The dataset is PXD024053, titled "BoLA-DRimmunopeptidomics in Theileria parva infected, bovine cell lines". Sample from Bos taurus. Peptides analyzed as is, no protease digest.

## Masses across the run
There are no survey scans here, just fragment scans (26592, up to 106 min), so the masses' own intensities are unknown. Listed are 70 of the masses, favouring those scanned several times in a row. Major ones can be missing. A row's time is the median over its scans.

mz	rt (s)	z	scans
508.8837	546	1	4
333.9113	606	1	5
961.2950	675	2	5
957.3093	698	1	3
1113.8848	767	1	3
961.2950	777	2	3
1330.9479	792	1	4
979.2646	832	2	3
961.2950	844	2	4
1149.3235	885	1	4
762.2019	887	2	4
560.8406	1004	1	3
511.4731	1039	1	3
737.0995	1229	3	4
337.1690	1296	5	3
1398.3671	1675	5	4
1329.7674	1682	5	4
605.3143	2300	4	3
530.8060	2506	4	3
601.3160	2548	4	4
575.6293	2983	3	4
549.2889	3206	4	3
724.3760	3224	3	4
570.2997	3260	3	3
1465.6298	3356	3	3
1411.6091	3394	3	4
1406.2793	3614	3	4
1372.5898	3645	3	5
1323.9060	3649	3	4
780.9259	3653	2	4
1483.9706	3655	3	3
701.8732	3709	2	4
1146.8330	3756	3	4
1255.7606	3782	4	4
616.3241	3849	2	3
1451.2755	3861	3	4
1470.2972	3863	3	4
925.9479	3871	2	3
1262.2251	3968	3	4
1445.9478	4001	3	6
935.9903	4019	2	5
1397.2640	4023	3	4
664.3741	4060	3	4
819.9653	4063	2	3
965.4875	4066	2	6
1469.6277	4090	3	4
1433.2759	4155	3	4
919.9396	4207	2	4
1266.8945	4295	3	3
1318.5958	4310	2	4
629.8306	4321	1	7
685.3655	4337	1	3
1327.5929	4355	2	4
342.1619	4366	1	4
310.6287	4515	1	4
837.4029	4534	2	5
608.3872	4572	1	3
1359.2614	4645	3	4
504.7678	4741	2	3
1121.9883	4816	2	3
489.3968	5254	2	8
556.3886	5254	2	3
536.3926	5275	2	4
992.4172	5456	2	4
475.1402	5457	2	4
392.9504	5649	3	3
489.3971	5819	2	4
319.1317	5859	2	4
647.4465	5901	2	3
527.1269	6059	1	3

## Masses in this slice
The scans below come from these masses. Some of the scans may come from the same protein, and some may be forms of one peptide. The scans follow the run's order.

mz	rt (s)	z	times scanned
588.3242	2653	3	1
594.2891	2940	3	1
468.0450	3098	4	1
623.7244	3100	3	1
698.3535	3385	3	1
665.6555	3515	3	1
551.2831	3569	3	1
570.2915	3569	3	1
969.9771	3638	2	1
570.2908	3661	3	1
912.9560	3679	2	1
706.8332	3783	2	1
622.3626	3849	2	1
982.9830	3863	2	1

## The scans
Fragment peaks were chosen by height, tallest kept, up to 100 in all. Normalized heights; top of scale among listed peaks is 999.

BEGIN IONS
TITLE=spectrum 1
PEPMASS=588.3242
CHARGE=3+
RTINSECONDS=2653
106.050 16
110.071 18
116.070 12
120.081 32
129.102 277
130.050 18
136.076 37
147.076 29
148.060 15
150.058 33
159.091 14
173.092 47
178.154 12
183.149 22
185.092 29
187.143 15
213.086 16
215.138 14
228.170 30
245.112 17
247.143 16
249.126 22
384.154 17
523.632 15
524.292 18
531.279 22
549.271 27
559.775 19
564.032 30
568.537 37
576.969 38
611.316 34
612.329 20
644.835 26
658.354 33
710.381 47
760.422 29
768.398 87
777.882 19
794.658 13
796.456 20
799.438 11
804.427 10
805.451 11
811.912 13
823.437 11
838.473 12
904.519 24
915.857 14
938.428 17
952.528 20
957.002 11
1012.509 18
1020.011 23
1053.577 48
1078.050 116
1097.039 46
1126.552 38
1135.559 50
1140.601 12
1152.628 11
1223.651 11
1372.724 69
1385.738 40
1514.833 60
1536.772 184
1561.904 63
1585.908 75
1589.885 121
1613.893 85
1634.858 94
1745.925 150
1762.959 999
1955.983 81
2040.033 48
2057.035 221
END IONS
Marked peaks: 120.081 [immonium F] | 136.076 [immonium Y] | 150.058 [y1] | 228.170 [b2] | 249.126 [y2] | 524.292 [y4] | 611.316 [b5] | 658.354 [y11^2] | 710.381 [b6] | 768.398 [y13^2] | 952.528 [y8] | 1012.509 [b9] | 1053.577 [y9] | 1140.601 [b10] | 1152.628 [y10] | 1372.724 [y12] | 1514.833 [b13] | 1585.908 [a14] | 1613.893 [b14] | 1634.858 [y14] | 1762.959 [prec]
Proposed sequence: KVYGYVTNSKVKFVM - confident
Source protein: Trafficking protein particle complex subunit 2-like protein (TRAPPC2L, A6H7F7)

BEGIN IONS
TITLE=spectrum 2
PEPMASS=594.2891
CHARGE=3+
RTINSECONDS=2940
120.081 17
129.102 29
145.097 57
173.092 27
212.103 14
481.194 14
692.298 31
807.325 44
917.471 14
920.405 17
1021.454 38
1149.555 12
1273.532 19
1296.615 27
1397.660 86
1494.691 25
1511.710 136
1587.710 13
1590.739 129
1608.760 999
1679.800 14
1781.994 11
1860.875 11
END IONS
Marked peaks: 120.081 [immonium F] | 145.097 [a2] | 173.092 [b2] | 212.103 [internal-PN] | 692.298 [y5] | 807.325 [y6] | 920.405 [y7] | 1021.454 [y8] | 1149.555 [y9] | 1296.615 [y10] | 1397.660 [y11] | 1494.691 [y12-17] | 1511.710 [y12] | 1590.739 [y13-18] | 1608.760 [y13] | 1679.800 [y14]
Proposed sequence: TAPNTFKTLDSWRDE - confident
Source protein: Ras-related protein Rab-7a (RAB7A, Q3T0F5)

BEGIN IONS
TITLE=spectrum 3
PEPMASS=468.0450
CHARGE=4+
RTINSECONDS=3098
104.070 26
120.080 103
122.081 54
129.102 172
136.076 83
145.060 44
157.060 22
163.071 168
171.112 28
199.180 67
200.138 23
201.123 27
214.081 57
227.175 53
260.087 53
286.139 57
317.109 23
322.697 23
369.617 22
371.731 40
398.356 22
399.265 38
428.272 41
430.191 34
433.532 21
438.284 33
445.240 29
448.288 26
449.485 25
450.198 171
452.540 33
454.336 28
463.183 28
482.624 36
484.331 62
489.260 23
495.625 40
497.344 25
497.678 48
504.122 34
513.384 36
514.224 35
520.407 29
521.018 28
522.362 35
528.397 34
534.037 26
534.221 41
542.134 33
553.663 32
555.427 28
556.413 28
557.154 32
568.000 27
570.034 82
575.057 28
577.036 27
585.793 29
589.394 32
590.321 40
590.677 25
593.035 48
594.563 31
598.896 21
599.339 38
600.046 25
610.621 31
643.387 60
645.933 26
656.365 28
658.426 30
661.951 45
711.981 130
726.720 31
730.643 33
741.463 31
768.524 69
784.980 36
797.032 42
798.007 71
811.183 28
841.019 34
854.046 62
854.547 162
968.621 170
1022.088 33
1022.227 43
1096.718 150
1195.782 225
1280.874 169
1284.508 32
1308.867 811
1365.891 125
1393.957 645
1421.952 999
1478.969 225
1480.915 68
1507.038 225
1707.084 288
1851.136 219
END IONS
Marked peaks: 145.060 [y2-18] | 163.071 [y2] | 171.112 [internal-LG] | 199.180 [internal-LL-28] | 227.175 [internal-LL] | 260.087 [y3-18] | 286.139 [internal-LGD] | 317.109 [y4-18] | 371.731 [b6^2] | 399.265 [b10^3] | 428.272 [b7^2] | 430.191 [y5-18] | 454.336 [internal-KVLL] | 589.394 [b10-18^2] | 643.387 [b5] | 645.933 [b11-18^2] | 656.365 [y7-18] | 854.046 [b15^2] | 854.547 [y16-18^2] | 968.621 [b8] | 1096.718 [b9] | 1195.782 [b10] | 1280.874 [a11] | 1308.867 [b11] | 1393.957 [a12] | 1421.952 [b12] | 1707.084 [b15]
Proposed sequence: [Acetyl]-TSRKKVLLKVIILGDSG - confident
Source protein: Ras-related protein Rab-7a (RAB7A, Q3T0F5)

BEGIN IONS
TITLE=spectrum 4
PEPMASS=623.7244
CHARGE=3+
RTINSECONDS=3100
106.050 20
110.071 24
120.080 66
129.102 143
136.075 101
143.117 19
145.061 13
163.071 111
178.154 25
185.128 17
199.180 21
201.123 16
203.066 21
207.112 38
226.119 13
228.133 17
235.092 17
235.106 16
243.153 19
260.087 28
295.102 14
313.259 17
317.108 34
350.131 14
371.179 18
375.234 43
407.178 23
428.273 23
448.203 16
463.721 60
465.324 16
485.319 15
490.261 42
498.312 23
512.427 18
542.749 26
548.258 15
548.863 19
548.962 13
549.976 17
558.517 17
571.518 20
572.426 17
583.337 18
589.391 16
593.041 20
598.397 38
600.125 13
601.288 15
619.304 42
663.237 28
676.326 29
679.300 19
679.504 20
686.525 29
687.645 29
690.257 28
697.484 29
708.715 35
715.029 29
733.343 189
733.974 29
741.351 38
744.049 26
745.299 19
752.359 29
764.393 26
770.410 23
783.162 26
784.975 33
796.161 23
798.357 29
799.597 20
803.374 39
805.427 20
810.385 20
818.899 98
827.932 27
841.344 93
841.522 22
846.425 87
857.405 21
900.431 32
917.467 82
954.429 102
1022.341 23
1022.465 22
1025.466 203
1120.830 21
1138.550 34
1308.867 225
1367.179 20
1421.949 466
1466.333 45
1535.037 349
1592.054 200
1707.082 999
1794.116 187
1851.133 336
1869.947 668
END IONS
Same neutral mass as scan 3, at another charge and at about the same time. Shared peaks include that scan's b7^2, b11, b12, b15 and y2.
Marked peaks: 145.061 [y2-18] | 163.071 [y2] | 203.066 [internal-DS] | 260.087 [y3-18] | 317.108 [y4-18] | 428.273 [b7^2] | 448.203 [y5] | 548.863 [b9^2] | 589.391 [b10-18^2] | 598.397 [b10^2] | 1308.867 [b11] | 1421.949 [b12] | 1535.037 [b13] | 1592.054 [b14] | 1707.082 [b15] | 1794.116 [b16]
Proposed sequence: [Acetyl]-TSRKKVLLKVIILGDSG - confident
Source protein: Ras-related protein Rab-7a (RAB7A, Q3T0F5)

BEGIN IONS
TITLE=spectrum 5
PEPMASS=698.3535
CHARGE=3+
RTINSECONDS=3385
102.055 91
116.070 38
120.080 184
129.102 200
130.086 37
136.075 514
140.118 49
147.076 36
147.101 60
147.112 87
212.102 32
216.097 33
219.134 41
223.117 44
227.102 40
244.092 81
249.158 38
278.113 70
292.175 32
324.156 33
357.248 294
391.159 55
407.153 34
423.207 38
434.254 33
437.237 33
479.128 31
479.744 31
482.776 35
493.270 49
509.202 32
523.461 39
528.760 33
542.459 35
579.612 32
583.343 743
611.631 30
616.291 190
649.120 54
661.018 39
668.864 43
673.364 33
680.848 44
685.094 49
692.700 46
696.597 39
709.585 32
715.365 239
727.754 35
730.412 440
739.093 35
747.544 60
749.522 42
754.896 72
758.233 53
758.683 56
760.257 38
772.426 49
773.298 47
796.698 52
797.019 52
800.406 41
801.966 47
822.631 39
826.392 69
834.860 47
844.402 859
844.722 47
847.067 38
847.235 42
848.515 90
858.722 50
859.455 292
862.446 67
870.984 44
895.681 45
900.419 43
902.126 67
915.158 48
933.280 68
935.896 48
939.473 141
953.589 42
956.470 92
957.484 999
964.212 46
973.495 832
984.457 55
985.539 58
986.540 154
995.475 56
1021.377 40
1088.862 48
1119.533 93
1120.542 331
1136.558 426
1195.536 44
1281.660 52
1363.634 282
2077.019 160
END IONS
Marked peaks: 102.055 [immonium E] | 120.080 [b2-18^2] | 129.102 [y1-18] | 130.086 [y1-17] | 136.075 [immonium Y] | 147.112 [y1] | 216.097 [internal-NE-28] | 227.102 [internal-PE] | 244.092 [internal-NE] | 278.113 [internal-YN] | 292.175 [y5^2] | 324.156 [internal-PEP] | 357.248 [y3] | 391.159 [internal-NEF] | 407.153 [internal-YNE] | 437.237 [internal-PEPI] | 583.343 [y5] | 616.291 [b5] | 715.365 [b6] | 730.412 [y6] | 826.392 [b7-18] | 844.402 [b7] | 859.455 [y7] | 939.473 [b8-18] | 956.470 [y8-17] | 957.484 [b8] | 973.495 [y8] | 1119.533 [y9-17] | 1120.542 [b9] | 1136.558 [y9] | 1363.634 [b11]
Proposed sequence: KQETEVELYNEFPEPIK - confident
Source protein: Ras-related protein Rab-7a (RAB7A, Q3T0F5)

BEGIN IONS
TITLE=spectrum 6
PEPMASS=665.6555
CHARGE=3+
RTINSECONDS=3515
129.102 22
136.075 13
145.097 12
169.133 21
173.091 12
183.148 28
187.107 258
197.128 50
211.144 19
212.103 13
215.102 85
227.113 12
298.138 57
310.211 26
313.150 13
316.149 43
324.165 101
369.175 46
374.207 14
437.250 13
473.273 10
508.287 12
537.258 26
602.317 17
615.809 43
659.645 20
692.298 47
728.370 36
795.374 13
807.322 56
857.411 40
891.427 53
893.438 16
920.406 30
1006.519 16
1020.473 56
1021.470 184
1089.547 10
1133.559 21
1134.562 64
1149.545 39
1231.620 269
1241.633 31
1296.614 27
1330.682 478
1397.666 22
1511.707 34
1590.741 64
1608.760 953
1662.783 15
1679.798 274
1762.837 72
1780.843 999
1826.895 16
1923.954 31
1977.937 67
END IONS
Compared with scan 2, the neutral mass is about 214.10 Da heavier. The peaks in common include scan 2's y6, y7, y9, y10, y11, y12, y13 and y14.
Marked peaks: 145.097 [internal-TA-28] | 173.091 [internal-TA] | 187.107 [a2] | 212.103 [internal-PN] | 215.102 [b2] | 298.138 [b3-18] | 313.150 [internal-PNT] | 316.149 [b3] | 369.175 [b4-18] | 659.645 [prec-18^3] | 692.298 [y5] | 807.322 [y6] | 920.406 [y7] | 1149.545 [y9] | 1296.614 [y10] | 1397.666 [y11] | 1511.707 [y12] | 1590.741 [y13-18] | 1608.760 [y13] | 1662.783 [y14-17] | 1679.798 [y14] | 1762.837 [y15-18] | 1780.843 [y15]
Proposed sequence: DVTAPNTFKTLDSWRDE - confident
Source protein: Ras-related protein Rab-7a (RAB7A, Q3T0F5)

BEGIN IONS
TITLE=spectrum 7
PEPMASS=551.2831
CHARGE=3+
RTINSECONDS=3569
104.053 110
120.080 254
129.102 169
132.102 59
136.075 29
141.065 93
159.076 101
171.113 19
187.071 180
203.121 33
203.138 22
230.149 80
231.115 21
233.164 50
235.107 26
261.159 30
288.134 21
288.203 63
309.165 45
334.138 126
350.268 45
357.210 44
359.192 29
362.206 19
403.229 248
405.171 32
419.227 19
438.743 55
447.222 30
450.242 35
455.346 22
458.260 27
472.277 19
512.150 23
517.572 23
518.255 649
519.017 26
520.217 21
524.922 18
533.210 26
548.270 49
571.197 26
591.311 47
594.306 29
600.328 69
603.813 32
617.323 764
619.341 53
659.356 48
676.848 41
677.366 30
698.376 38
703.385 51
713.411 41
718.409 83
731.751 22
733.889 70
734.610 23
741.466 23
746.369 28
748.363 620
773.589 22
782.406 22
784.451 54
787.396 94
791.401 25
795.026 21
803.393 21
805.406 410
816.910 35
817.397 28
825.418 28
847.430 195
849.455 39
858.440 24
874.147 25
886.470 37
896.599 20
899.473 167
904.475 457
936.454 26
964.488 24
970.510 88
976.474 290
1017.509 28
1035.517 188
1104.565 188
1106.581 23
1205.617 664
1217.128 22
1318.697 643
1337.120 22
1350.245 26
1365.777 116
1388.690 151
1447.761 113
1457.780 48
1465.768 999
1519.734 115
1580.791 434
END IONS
Marked peaks: 104.053 [immonium M] | 120.080 [immonium F] | 132.102 [y1] | 159.076 [a2] | 187.071 [b2] | 203.121 [internal-VM-28] | 230.149 [internal-TK] | 231.115 [internal-VM] | 233.164 [internal-FL-28] | 261.159 [internal-FL] | 288.203 [y2] | 309.165 [y5^2] | 334.138 [b3] | 357.210 [internal-KEV] | 359.192 [internal-TKE] | 362.206 [internal-FLT] | 403.229 [y3] | 419.227 [a4] | 447.222 [b4] | 458.260 [internal-TKEV] | 472.277 [internal-LTKE] | 518.255 [y4] | 548.270 [b5] | 594.306 [y10-18^2] | 617.323 [y5] | 748.363 [y6] | 787.396 [b7-18] | 805.406 [b7] | 847.430 [y7] | 886.470 [b8-18] | 904.475 [b8] | 976.474 [y8] | 1017.509 [b9-18] | 1035.517 [b9] | 1104.565 [y9] | 1205.617 [y10] | 1318.697 [y11] | 1447.761 [y12-18] | 1465.768 [y12] | 1580.791 [y13]
Proposed sequence: ADFLTKEVMVDDRL - confident
Source protein: Ras-related protein Rab-7a (RAB7A, Q3T0F5)

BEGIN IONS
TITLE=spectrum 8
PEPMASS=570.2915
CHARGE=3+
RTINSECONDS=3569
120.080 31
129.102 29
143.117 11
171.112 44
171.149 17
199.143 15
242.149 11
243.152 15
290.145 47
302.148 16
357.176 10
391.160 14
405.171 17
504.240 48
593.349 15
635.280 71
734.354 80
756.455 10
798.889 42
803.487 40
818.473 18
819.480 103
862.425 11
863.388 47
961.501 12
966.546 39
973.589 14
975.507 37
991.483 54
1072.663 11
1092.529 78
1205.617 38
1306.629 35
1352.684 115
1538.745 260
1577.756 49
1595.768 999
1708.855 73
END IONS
Marked peaks: 120.080 [immonium F] | 143.117 [a2] | 171.112 [b2] | 242.149 [b3] | 290.145 [y2] | 357.176 [b4] | 391.160 [internal-GADF] | 405.171 [y3] | 504.240 [b5] | 635.280 [y5] | 734.354 [y6] | 863.388 [y7] | 975.507 [b9] | 991.483 [y8] | 1092.529 [y9] | 1205.617 [b11] | 1352.684 [y11] | 1538.745 [y13] | 1577.756 [y14-18] | 1595.768 [y14] | 1708.855 [prec]
Proposed sequence: IGADFLTKEVMVDDR - confident
Source protein: Ras-related protein Rab-7a (RAB7A, Q3T0F5)

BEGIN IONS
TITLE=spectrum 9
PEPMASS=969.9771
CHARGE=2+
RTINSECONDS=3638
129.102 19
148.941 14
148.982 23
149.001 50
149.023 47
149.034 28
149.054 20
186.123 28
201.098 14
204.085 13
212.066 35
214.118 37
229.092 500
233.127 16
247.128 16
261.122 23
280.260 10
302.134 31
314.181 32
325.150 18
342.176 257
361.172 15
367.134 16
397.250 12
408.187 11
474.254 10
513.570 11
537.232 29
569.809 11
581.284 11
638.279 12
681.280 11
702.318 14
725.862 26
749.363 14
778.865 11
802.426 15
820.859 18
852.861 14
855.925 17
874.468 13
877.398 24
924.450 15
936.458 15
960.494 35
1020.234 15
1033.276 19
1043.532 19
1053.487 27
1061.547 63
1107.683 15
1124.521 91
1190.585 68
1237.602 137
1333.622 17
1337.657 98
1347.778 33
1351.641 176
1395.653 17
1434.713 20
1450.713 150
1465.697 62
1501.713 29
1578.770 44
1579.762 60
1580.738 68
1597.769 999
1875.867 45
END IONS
Marked peaks: 186.123 [internal-NV-28] | 201.098 [a2] | 212.066 [b2-17] | 214.118 [internal-NV] | 229.092 [b2] | 233.127 [internal-PY-28] | 247.128 [y2] | 261.122 [internal-PY] | 314.181 [a3] | 325.150 [b3-17] | 342.176 [b3] | 361.172 [y3] | 408.187 [internal-PYF] | 474.254 [y4] | 537.232 [internal-PYFE] | 638.279 [internal-PYFET] | 749.363 [b6] | 802.426 [y7] | 855.925 [y15^2] | 960.494 [y9] | 1043.532 [y10-18] | 1061.547 [y10] | 1190.585 [y11] | 1337.657 [y12] | 1465.697 [b13] | 1578.770 [b14] | 1579.762 [y14-18] | 1580.738 [y14-17] | 1597.769 [y14]
Proposed sequence: NNIPYFETSAKEAINVE - confident
Source protein: Ras-related protein Rab-7a (RAB7A, Q3T0F5)

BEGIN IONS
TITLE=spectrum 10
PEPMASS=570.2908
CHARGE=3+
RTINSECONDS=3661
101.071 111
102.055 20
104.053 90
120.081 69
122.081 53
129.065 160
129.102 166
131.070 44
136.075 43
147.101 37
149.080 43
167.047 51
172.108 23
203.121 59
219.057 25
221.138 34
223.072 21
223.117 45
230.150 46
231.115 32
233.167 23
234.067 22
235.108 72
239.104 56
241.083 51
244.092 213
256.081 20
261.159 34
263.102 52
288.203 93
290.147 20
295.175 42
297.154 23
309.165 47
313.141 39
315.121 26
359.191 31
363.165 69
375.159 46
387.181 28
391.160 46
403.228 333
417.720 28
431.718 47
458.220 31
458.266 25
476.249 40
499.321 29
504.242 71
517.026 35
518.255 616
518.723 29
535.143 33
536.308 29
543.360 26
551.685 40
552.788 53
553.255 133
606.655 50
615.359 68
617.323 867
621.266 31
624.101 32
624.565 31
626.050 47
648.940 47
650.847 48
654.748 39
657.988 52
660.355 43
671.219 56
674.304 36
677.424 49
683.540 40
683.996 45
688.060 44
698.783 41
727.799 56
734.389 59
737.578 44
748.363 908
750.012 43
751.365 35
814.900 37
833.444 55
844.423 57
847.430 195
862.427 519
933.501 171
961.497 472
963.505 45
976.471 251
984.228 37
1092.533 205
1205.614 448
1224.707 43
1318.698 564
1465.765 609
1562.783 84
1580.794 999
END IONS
Relative to scan 7, the neutral mass is about 57.02 Da heavier. The peaks in common include that scan's y5^2, y6, y7, y8, y10, y11, y12 and y13. Moved by the same mass: that scan's b2 to 244.092 (b3 here), b3 to 391.160 (b4 here), b4 to 504.242 (b5 here), b7 to 862.427 (b8 here), b8 to 961.497 (b9 here).
Marked peaks: 101.071 [a2] | 102.055 [immonium E] | 104.053 [immonium M] | 120.081 [immonium F] | 129.065 [b2] | 203.121 [internal-VM-28] | 230.150 [internal-TK] | 231.115 [internal-VM] | 235.108 [internal-DF-28] | 244.092 [b3] | 261.159 [internal-FL] | 263.102 [internal-DF] | 288.203 [y2] | 309.165 [y5^2] | 359.191 [internal-TKE] | 363.165 [a4] | 391.160 [b4] | 403.228 [y3] | 431.718 [b8^2] | 476.249 [a5] | 504.242 [b5] | 518.255 [y4] | 552.788 [y9^2] | 617.323 [y5] | 650.847 [y11-18^2] | 748.363 [y6] | 844.423 [b8-18] | 847.430 [y7] | 862.427 [b8] | 933.501 [a9] | 961.497 [b9] | 976.471 [y8] | 1092.533 [b10] | 1205.614 [y10] | 1318.698 [y11] | 1465.765 [y12] | 1562.783 [y13-18] | 1580.794 [y13]
Proposed sequence: GADFLTKEVMVDDRL - confident
Source protein: Ras-related protein Rab-7a (RAB7A, Q3T0F5)

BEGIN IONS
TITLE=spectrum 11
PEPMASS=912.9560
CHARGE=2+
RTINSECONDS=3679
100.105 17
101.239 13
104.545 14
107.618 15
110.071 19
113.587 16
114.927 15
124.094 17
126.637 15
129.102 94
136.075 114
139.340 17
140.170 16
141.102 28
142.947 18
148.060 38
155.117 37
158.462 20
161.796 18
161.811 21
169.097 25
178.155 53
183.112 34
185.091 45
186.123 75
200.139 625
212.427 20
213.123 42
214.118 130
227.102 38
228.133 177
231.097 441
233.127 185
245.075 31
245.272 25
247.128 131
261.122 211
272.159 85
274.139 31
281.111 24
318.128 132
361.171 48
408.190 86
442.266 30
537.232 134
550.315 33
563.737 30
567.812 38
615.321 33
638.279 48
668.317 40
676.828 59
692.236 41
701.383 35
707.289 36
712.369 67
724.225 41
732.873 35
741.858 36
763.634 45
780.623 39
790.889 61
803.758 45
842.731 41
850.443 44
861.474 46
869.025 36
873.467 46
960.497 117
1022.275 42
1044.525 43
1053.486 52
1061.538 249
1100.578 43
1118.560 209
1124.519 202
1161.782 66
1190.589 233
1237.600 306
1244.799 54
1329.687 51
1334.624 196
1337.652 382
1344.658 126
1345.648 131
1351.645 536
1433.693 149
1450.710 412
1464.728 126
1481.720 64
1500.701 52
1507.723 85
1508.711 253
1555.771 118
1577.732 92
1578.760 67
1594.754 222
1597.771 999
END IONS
Compared with scan 9, the neutral mass is about 114.04 Da lighter. Shared peaks include scan 9's y2, y3, y9, y10, y11, y12 and y14. Shifted by that mass: that scan's b3 to 228.133 (b2 here), b13 to 1351.645 (b12 here), b14 to 1464.728 (b13 here).
Marked peaks: 136.075 [immonium Y] | 148.060 [y1] | 186.123 [internal-NV-28] | 200.139 [a2] | 214.118 [internal-NV] | 228.133 [b2] | 231.097 [internal-ET] | 233.127 [internal-PY-28] | 247.128 [y2] | 261.122 [internal-PY] | 318.128 [internal-ETS] | 361.171 [y3] | 408.190 [internal-PYF] | 442.266 [internal-KEAI] | 537.232 [internal-PYFE] | 638.279 [internal-PYFET] | 732.873 [b13^2] | 741.858 [y13-18^2] | 873.467 [y8] | 960.497 [y9] | 1044.525 [y10-17] | 1061.538 [y10] | 1190.589 [y11] | 1334.624 [b12-17] | 1337.652 [y12] | 1351.645 [b12] | 1464.728 [b13] | 1500.701 [y13] | 1578.760 [b14] | 1597.771 [y14]
Proposed sequence: NIPYFETSAKEAINVE - confident
Source protein: Ras-related protein Rab-7a (RAB7A, Q3T0F5)

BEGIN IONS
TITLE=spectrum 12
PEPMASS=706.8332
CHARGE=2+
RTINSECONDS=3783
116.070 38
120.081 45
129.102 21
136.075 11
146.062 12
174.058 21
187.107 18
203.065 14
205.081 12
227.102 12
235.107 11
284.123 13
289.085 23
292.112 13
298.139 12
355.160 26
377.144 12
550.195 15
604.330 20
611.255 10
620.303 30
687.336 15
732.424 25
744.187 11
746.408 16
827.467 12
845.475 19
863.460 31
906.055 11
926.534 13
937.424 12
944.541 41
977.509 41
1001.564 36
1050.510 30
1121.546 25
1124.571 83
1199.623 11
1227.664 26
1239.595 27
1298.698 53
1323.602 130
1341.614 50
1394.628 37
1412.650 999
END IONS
Marked peaks: 120.081 [immonium F] | 146.062 [a1] | 174.058 [b1] | 205.081 [y2] | 289.085 [b2] | 292.112 [y3] | 377.144 [internal-DFN] | 550.195 [b4] | 604.330 [y6] | 620.303 [y11^2] | 732.424 [y7] | 863.460 [y8] | 937.424 [b7] | 977.509 [y9] | 1050.510 [b8] | 1121.546 [b9] | 1124.571 [y10] | 1239.595 [y11] | 1323.602 [b11] | 1412.650 [prec]
Proposed sequence: [Acetyl]-MDFNMKKLASDA - confident
Source protein: Endophilin-B2 (SH3GLB2, Q08DK5)

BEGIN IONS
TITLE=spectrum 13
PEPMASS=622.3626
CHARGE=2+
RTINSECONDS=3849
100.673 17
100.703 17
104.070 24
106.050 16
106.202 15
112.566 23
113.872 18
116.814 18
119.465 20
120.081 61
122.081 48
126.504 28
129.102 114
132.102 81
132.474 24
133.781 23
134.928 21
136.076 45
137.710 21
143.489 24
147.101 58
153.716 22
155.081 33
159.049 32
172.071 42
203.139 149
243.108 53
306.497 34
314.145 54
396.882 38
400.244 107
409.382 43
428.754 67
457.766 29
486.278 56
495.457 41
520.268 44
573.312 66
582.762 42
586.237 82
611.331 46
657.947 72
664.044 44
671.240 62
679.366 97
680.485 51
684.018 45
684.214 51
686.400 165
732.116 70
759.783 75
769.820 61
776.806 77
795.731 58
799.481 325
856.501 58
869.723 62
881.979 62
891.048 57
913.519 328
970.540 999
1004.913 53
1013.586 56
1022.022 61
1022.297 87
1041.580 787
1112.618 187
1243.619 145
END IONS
Marked peaks: 120.081 [immonium F] | 132.102 [y1] | 172.071 [internal-GGG] | 203.139 [y2] | 243.108 [internal-GGGA] | 400.244 [b7^2] | 428.754 [b8^2] | 573.312 [b5] | 686.400 [b6] | 799.481 [b7] | 856.501 [b8] | 913.519 [b9] | 970.540 [b10] | 1013.586 [a11] | 1041.580 [b11] | 1112.618 [b12]
Proposed sequence: RAPTFLLGGGAAL - confident
Source protein: Protein CutA (CUTA, P69678)

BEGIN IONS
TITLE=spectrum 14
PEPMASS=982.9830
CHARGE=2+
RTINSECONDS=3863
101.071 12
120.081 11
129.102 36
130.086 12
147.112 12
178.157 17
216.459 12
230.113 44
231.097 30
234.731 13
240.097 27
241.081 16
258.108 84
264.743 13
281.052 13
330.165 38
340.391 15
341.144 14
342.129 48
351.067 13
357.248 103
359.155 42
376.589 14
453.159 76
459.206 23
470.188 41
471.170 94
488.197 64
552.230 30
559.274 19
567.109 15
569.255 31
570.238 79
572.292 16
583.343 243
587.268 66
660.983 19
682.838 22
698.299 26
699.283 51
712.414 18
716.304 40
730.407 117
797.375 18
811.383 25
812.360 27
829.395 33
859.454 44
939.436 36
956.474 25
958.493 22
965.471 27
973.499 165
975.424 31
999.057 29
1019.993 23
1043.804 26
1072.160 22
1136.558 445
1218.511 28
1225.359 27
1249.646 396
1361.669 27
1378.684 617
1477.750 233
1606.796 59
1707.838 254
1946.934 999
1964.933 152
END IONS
Relative to scan 5, the neutral mass is about 128.09 Da lighter. The peaks in common include scan 5's y1, y3, y5, y6, y7, y8 and y9. Moved by the same mass: scan 5's b5 to 488.197 (b4 here), b6 to 587.268 (b5 here), b7 to 716.304 (b6 here), b8 to 829.395 (b7 here).
Marked peaks: 101.071 [a1] | 120.081 [immonium F] | 129.102 [y1-18] | 130.086 [y1-17] | 147.112 [y1] | 230.113 [a2] | 231.097 [internal-ET] | 240.097 [b2-18] | 241.081 [b2-17] | 258.108 [b2] | 330.165 [internal-TEV] | 341.144 [b3-18] | 342.129 [b3-17] | 357.248 [y3] | 359.155 [b3] | 459.206 [internal-ETEV] | 470.188 [b4-18] | 471.170 [b4-17] | 488.197 [b4] | 559.274 [a5] | 569.255 [b5-18] | 570.238 [b5-17] | 583.343 [y5] | 587.268 [b5] | 698.299 [b6-18] | 699.283 [b6-17] | 716.304 [b6] | 730.407 [y6] | 811.383 [b7-18] | 812.360 [b7-17] | 829.395 [b7] | 859.454 [y7] | 956.474 [y8-17] | 973.499 [y8] | 975.424 [b8-17] | 1136.558 [y9] | 1218.511 [b10-17] | 1249.646 [y10] | 1361.669 [y11-17] | 1378.684 [y11] | 1477.750 [y12] | 1606.796 [y13] | 1707.838 [y14] | 1964.933 [prec]
Proposed sequence: QETEVELYNEFPEPIK - confident
Source protein: Ras-related protein Rab-7a (RAB7A, Q3T0F5)

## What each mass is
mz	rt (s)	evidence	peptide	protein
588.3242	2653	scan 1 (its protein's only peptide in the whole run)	KVYGYVTNSKVKFVM	TRAPPC2L (rests on one peptide)
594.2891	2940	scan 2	TAPNTFKTLDSWRDE	RAB7A
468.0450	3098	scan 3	[Acetyl]-TSRKKVLLKVIILGDSG	RAB7A
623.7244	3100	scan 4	[Acetyl]-TSRKKVLLKVIILGDSG	RAB7A
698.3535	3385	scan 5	KQETEVELYNEFPEPIK	RAB7A
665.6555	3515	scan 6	DVTAPNTFKTLDSWRDE	RAB7A
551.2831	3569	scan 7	ADFLTKEVMVDDRL	RAB7A
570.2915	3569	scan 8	IGADFLTKEVMVDDR	RAB7A
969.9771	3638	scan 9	NNIPYFETSAKEAINVE	RAB7A
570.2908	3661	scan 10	GADFLTKEVMVDDRL	RAB7A
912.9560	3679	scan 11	NIPYFETSAKEAINVE	RAB7A
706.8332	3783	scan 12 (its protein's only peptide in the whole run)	[Acetyl]-MDFNMKKLASDA	SH3GLB2 (rests on one peptide)
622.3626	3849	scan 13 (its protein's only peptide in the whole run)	RAPTFLLGGGAAL	CUTA (rests on one peptide)
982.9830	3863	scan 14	QETEVELYNEFPEPIK	RAB7A

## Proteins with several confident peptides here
- Scans 2, 3, 4, 5, 6, 7, 8, 9, 10, 11 and 14: 10 peptides of Ras-related protein Rab-7a (RAB7A, Q3T0F5). These scans cover residues 2-18, 41-56, 89-105, 147-163 and 175-191 of its 207 residues.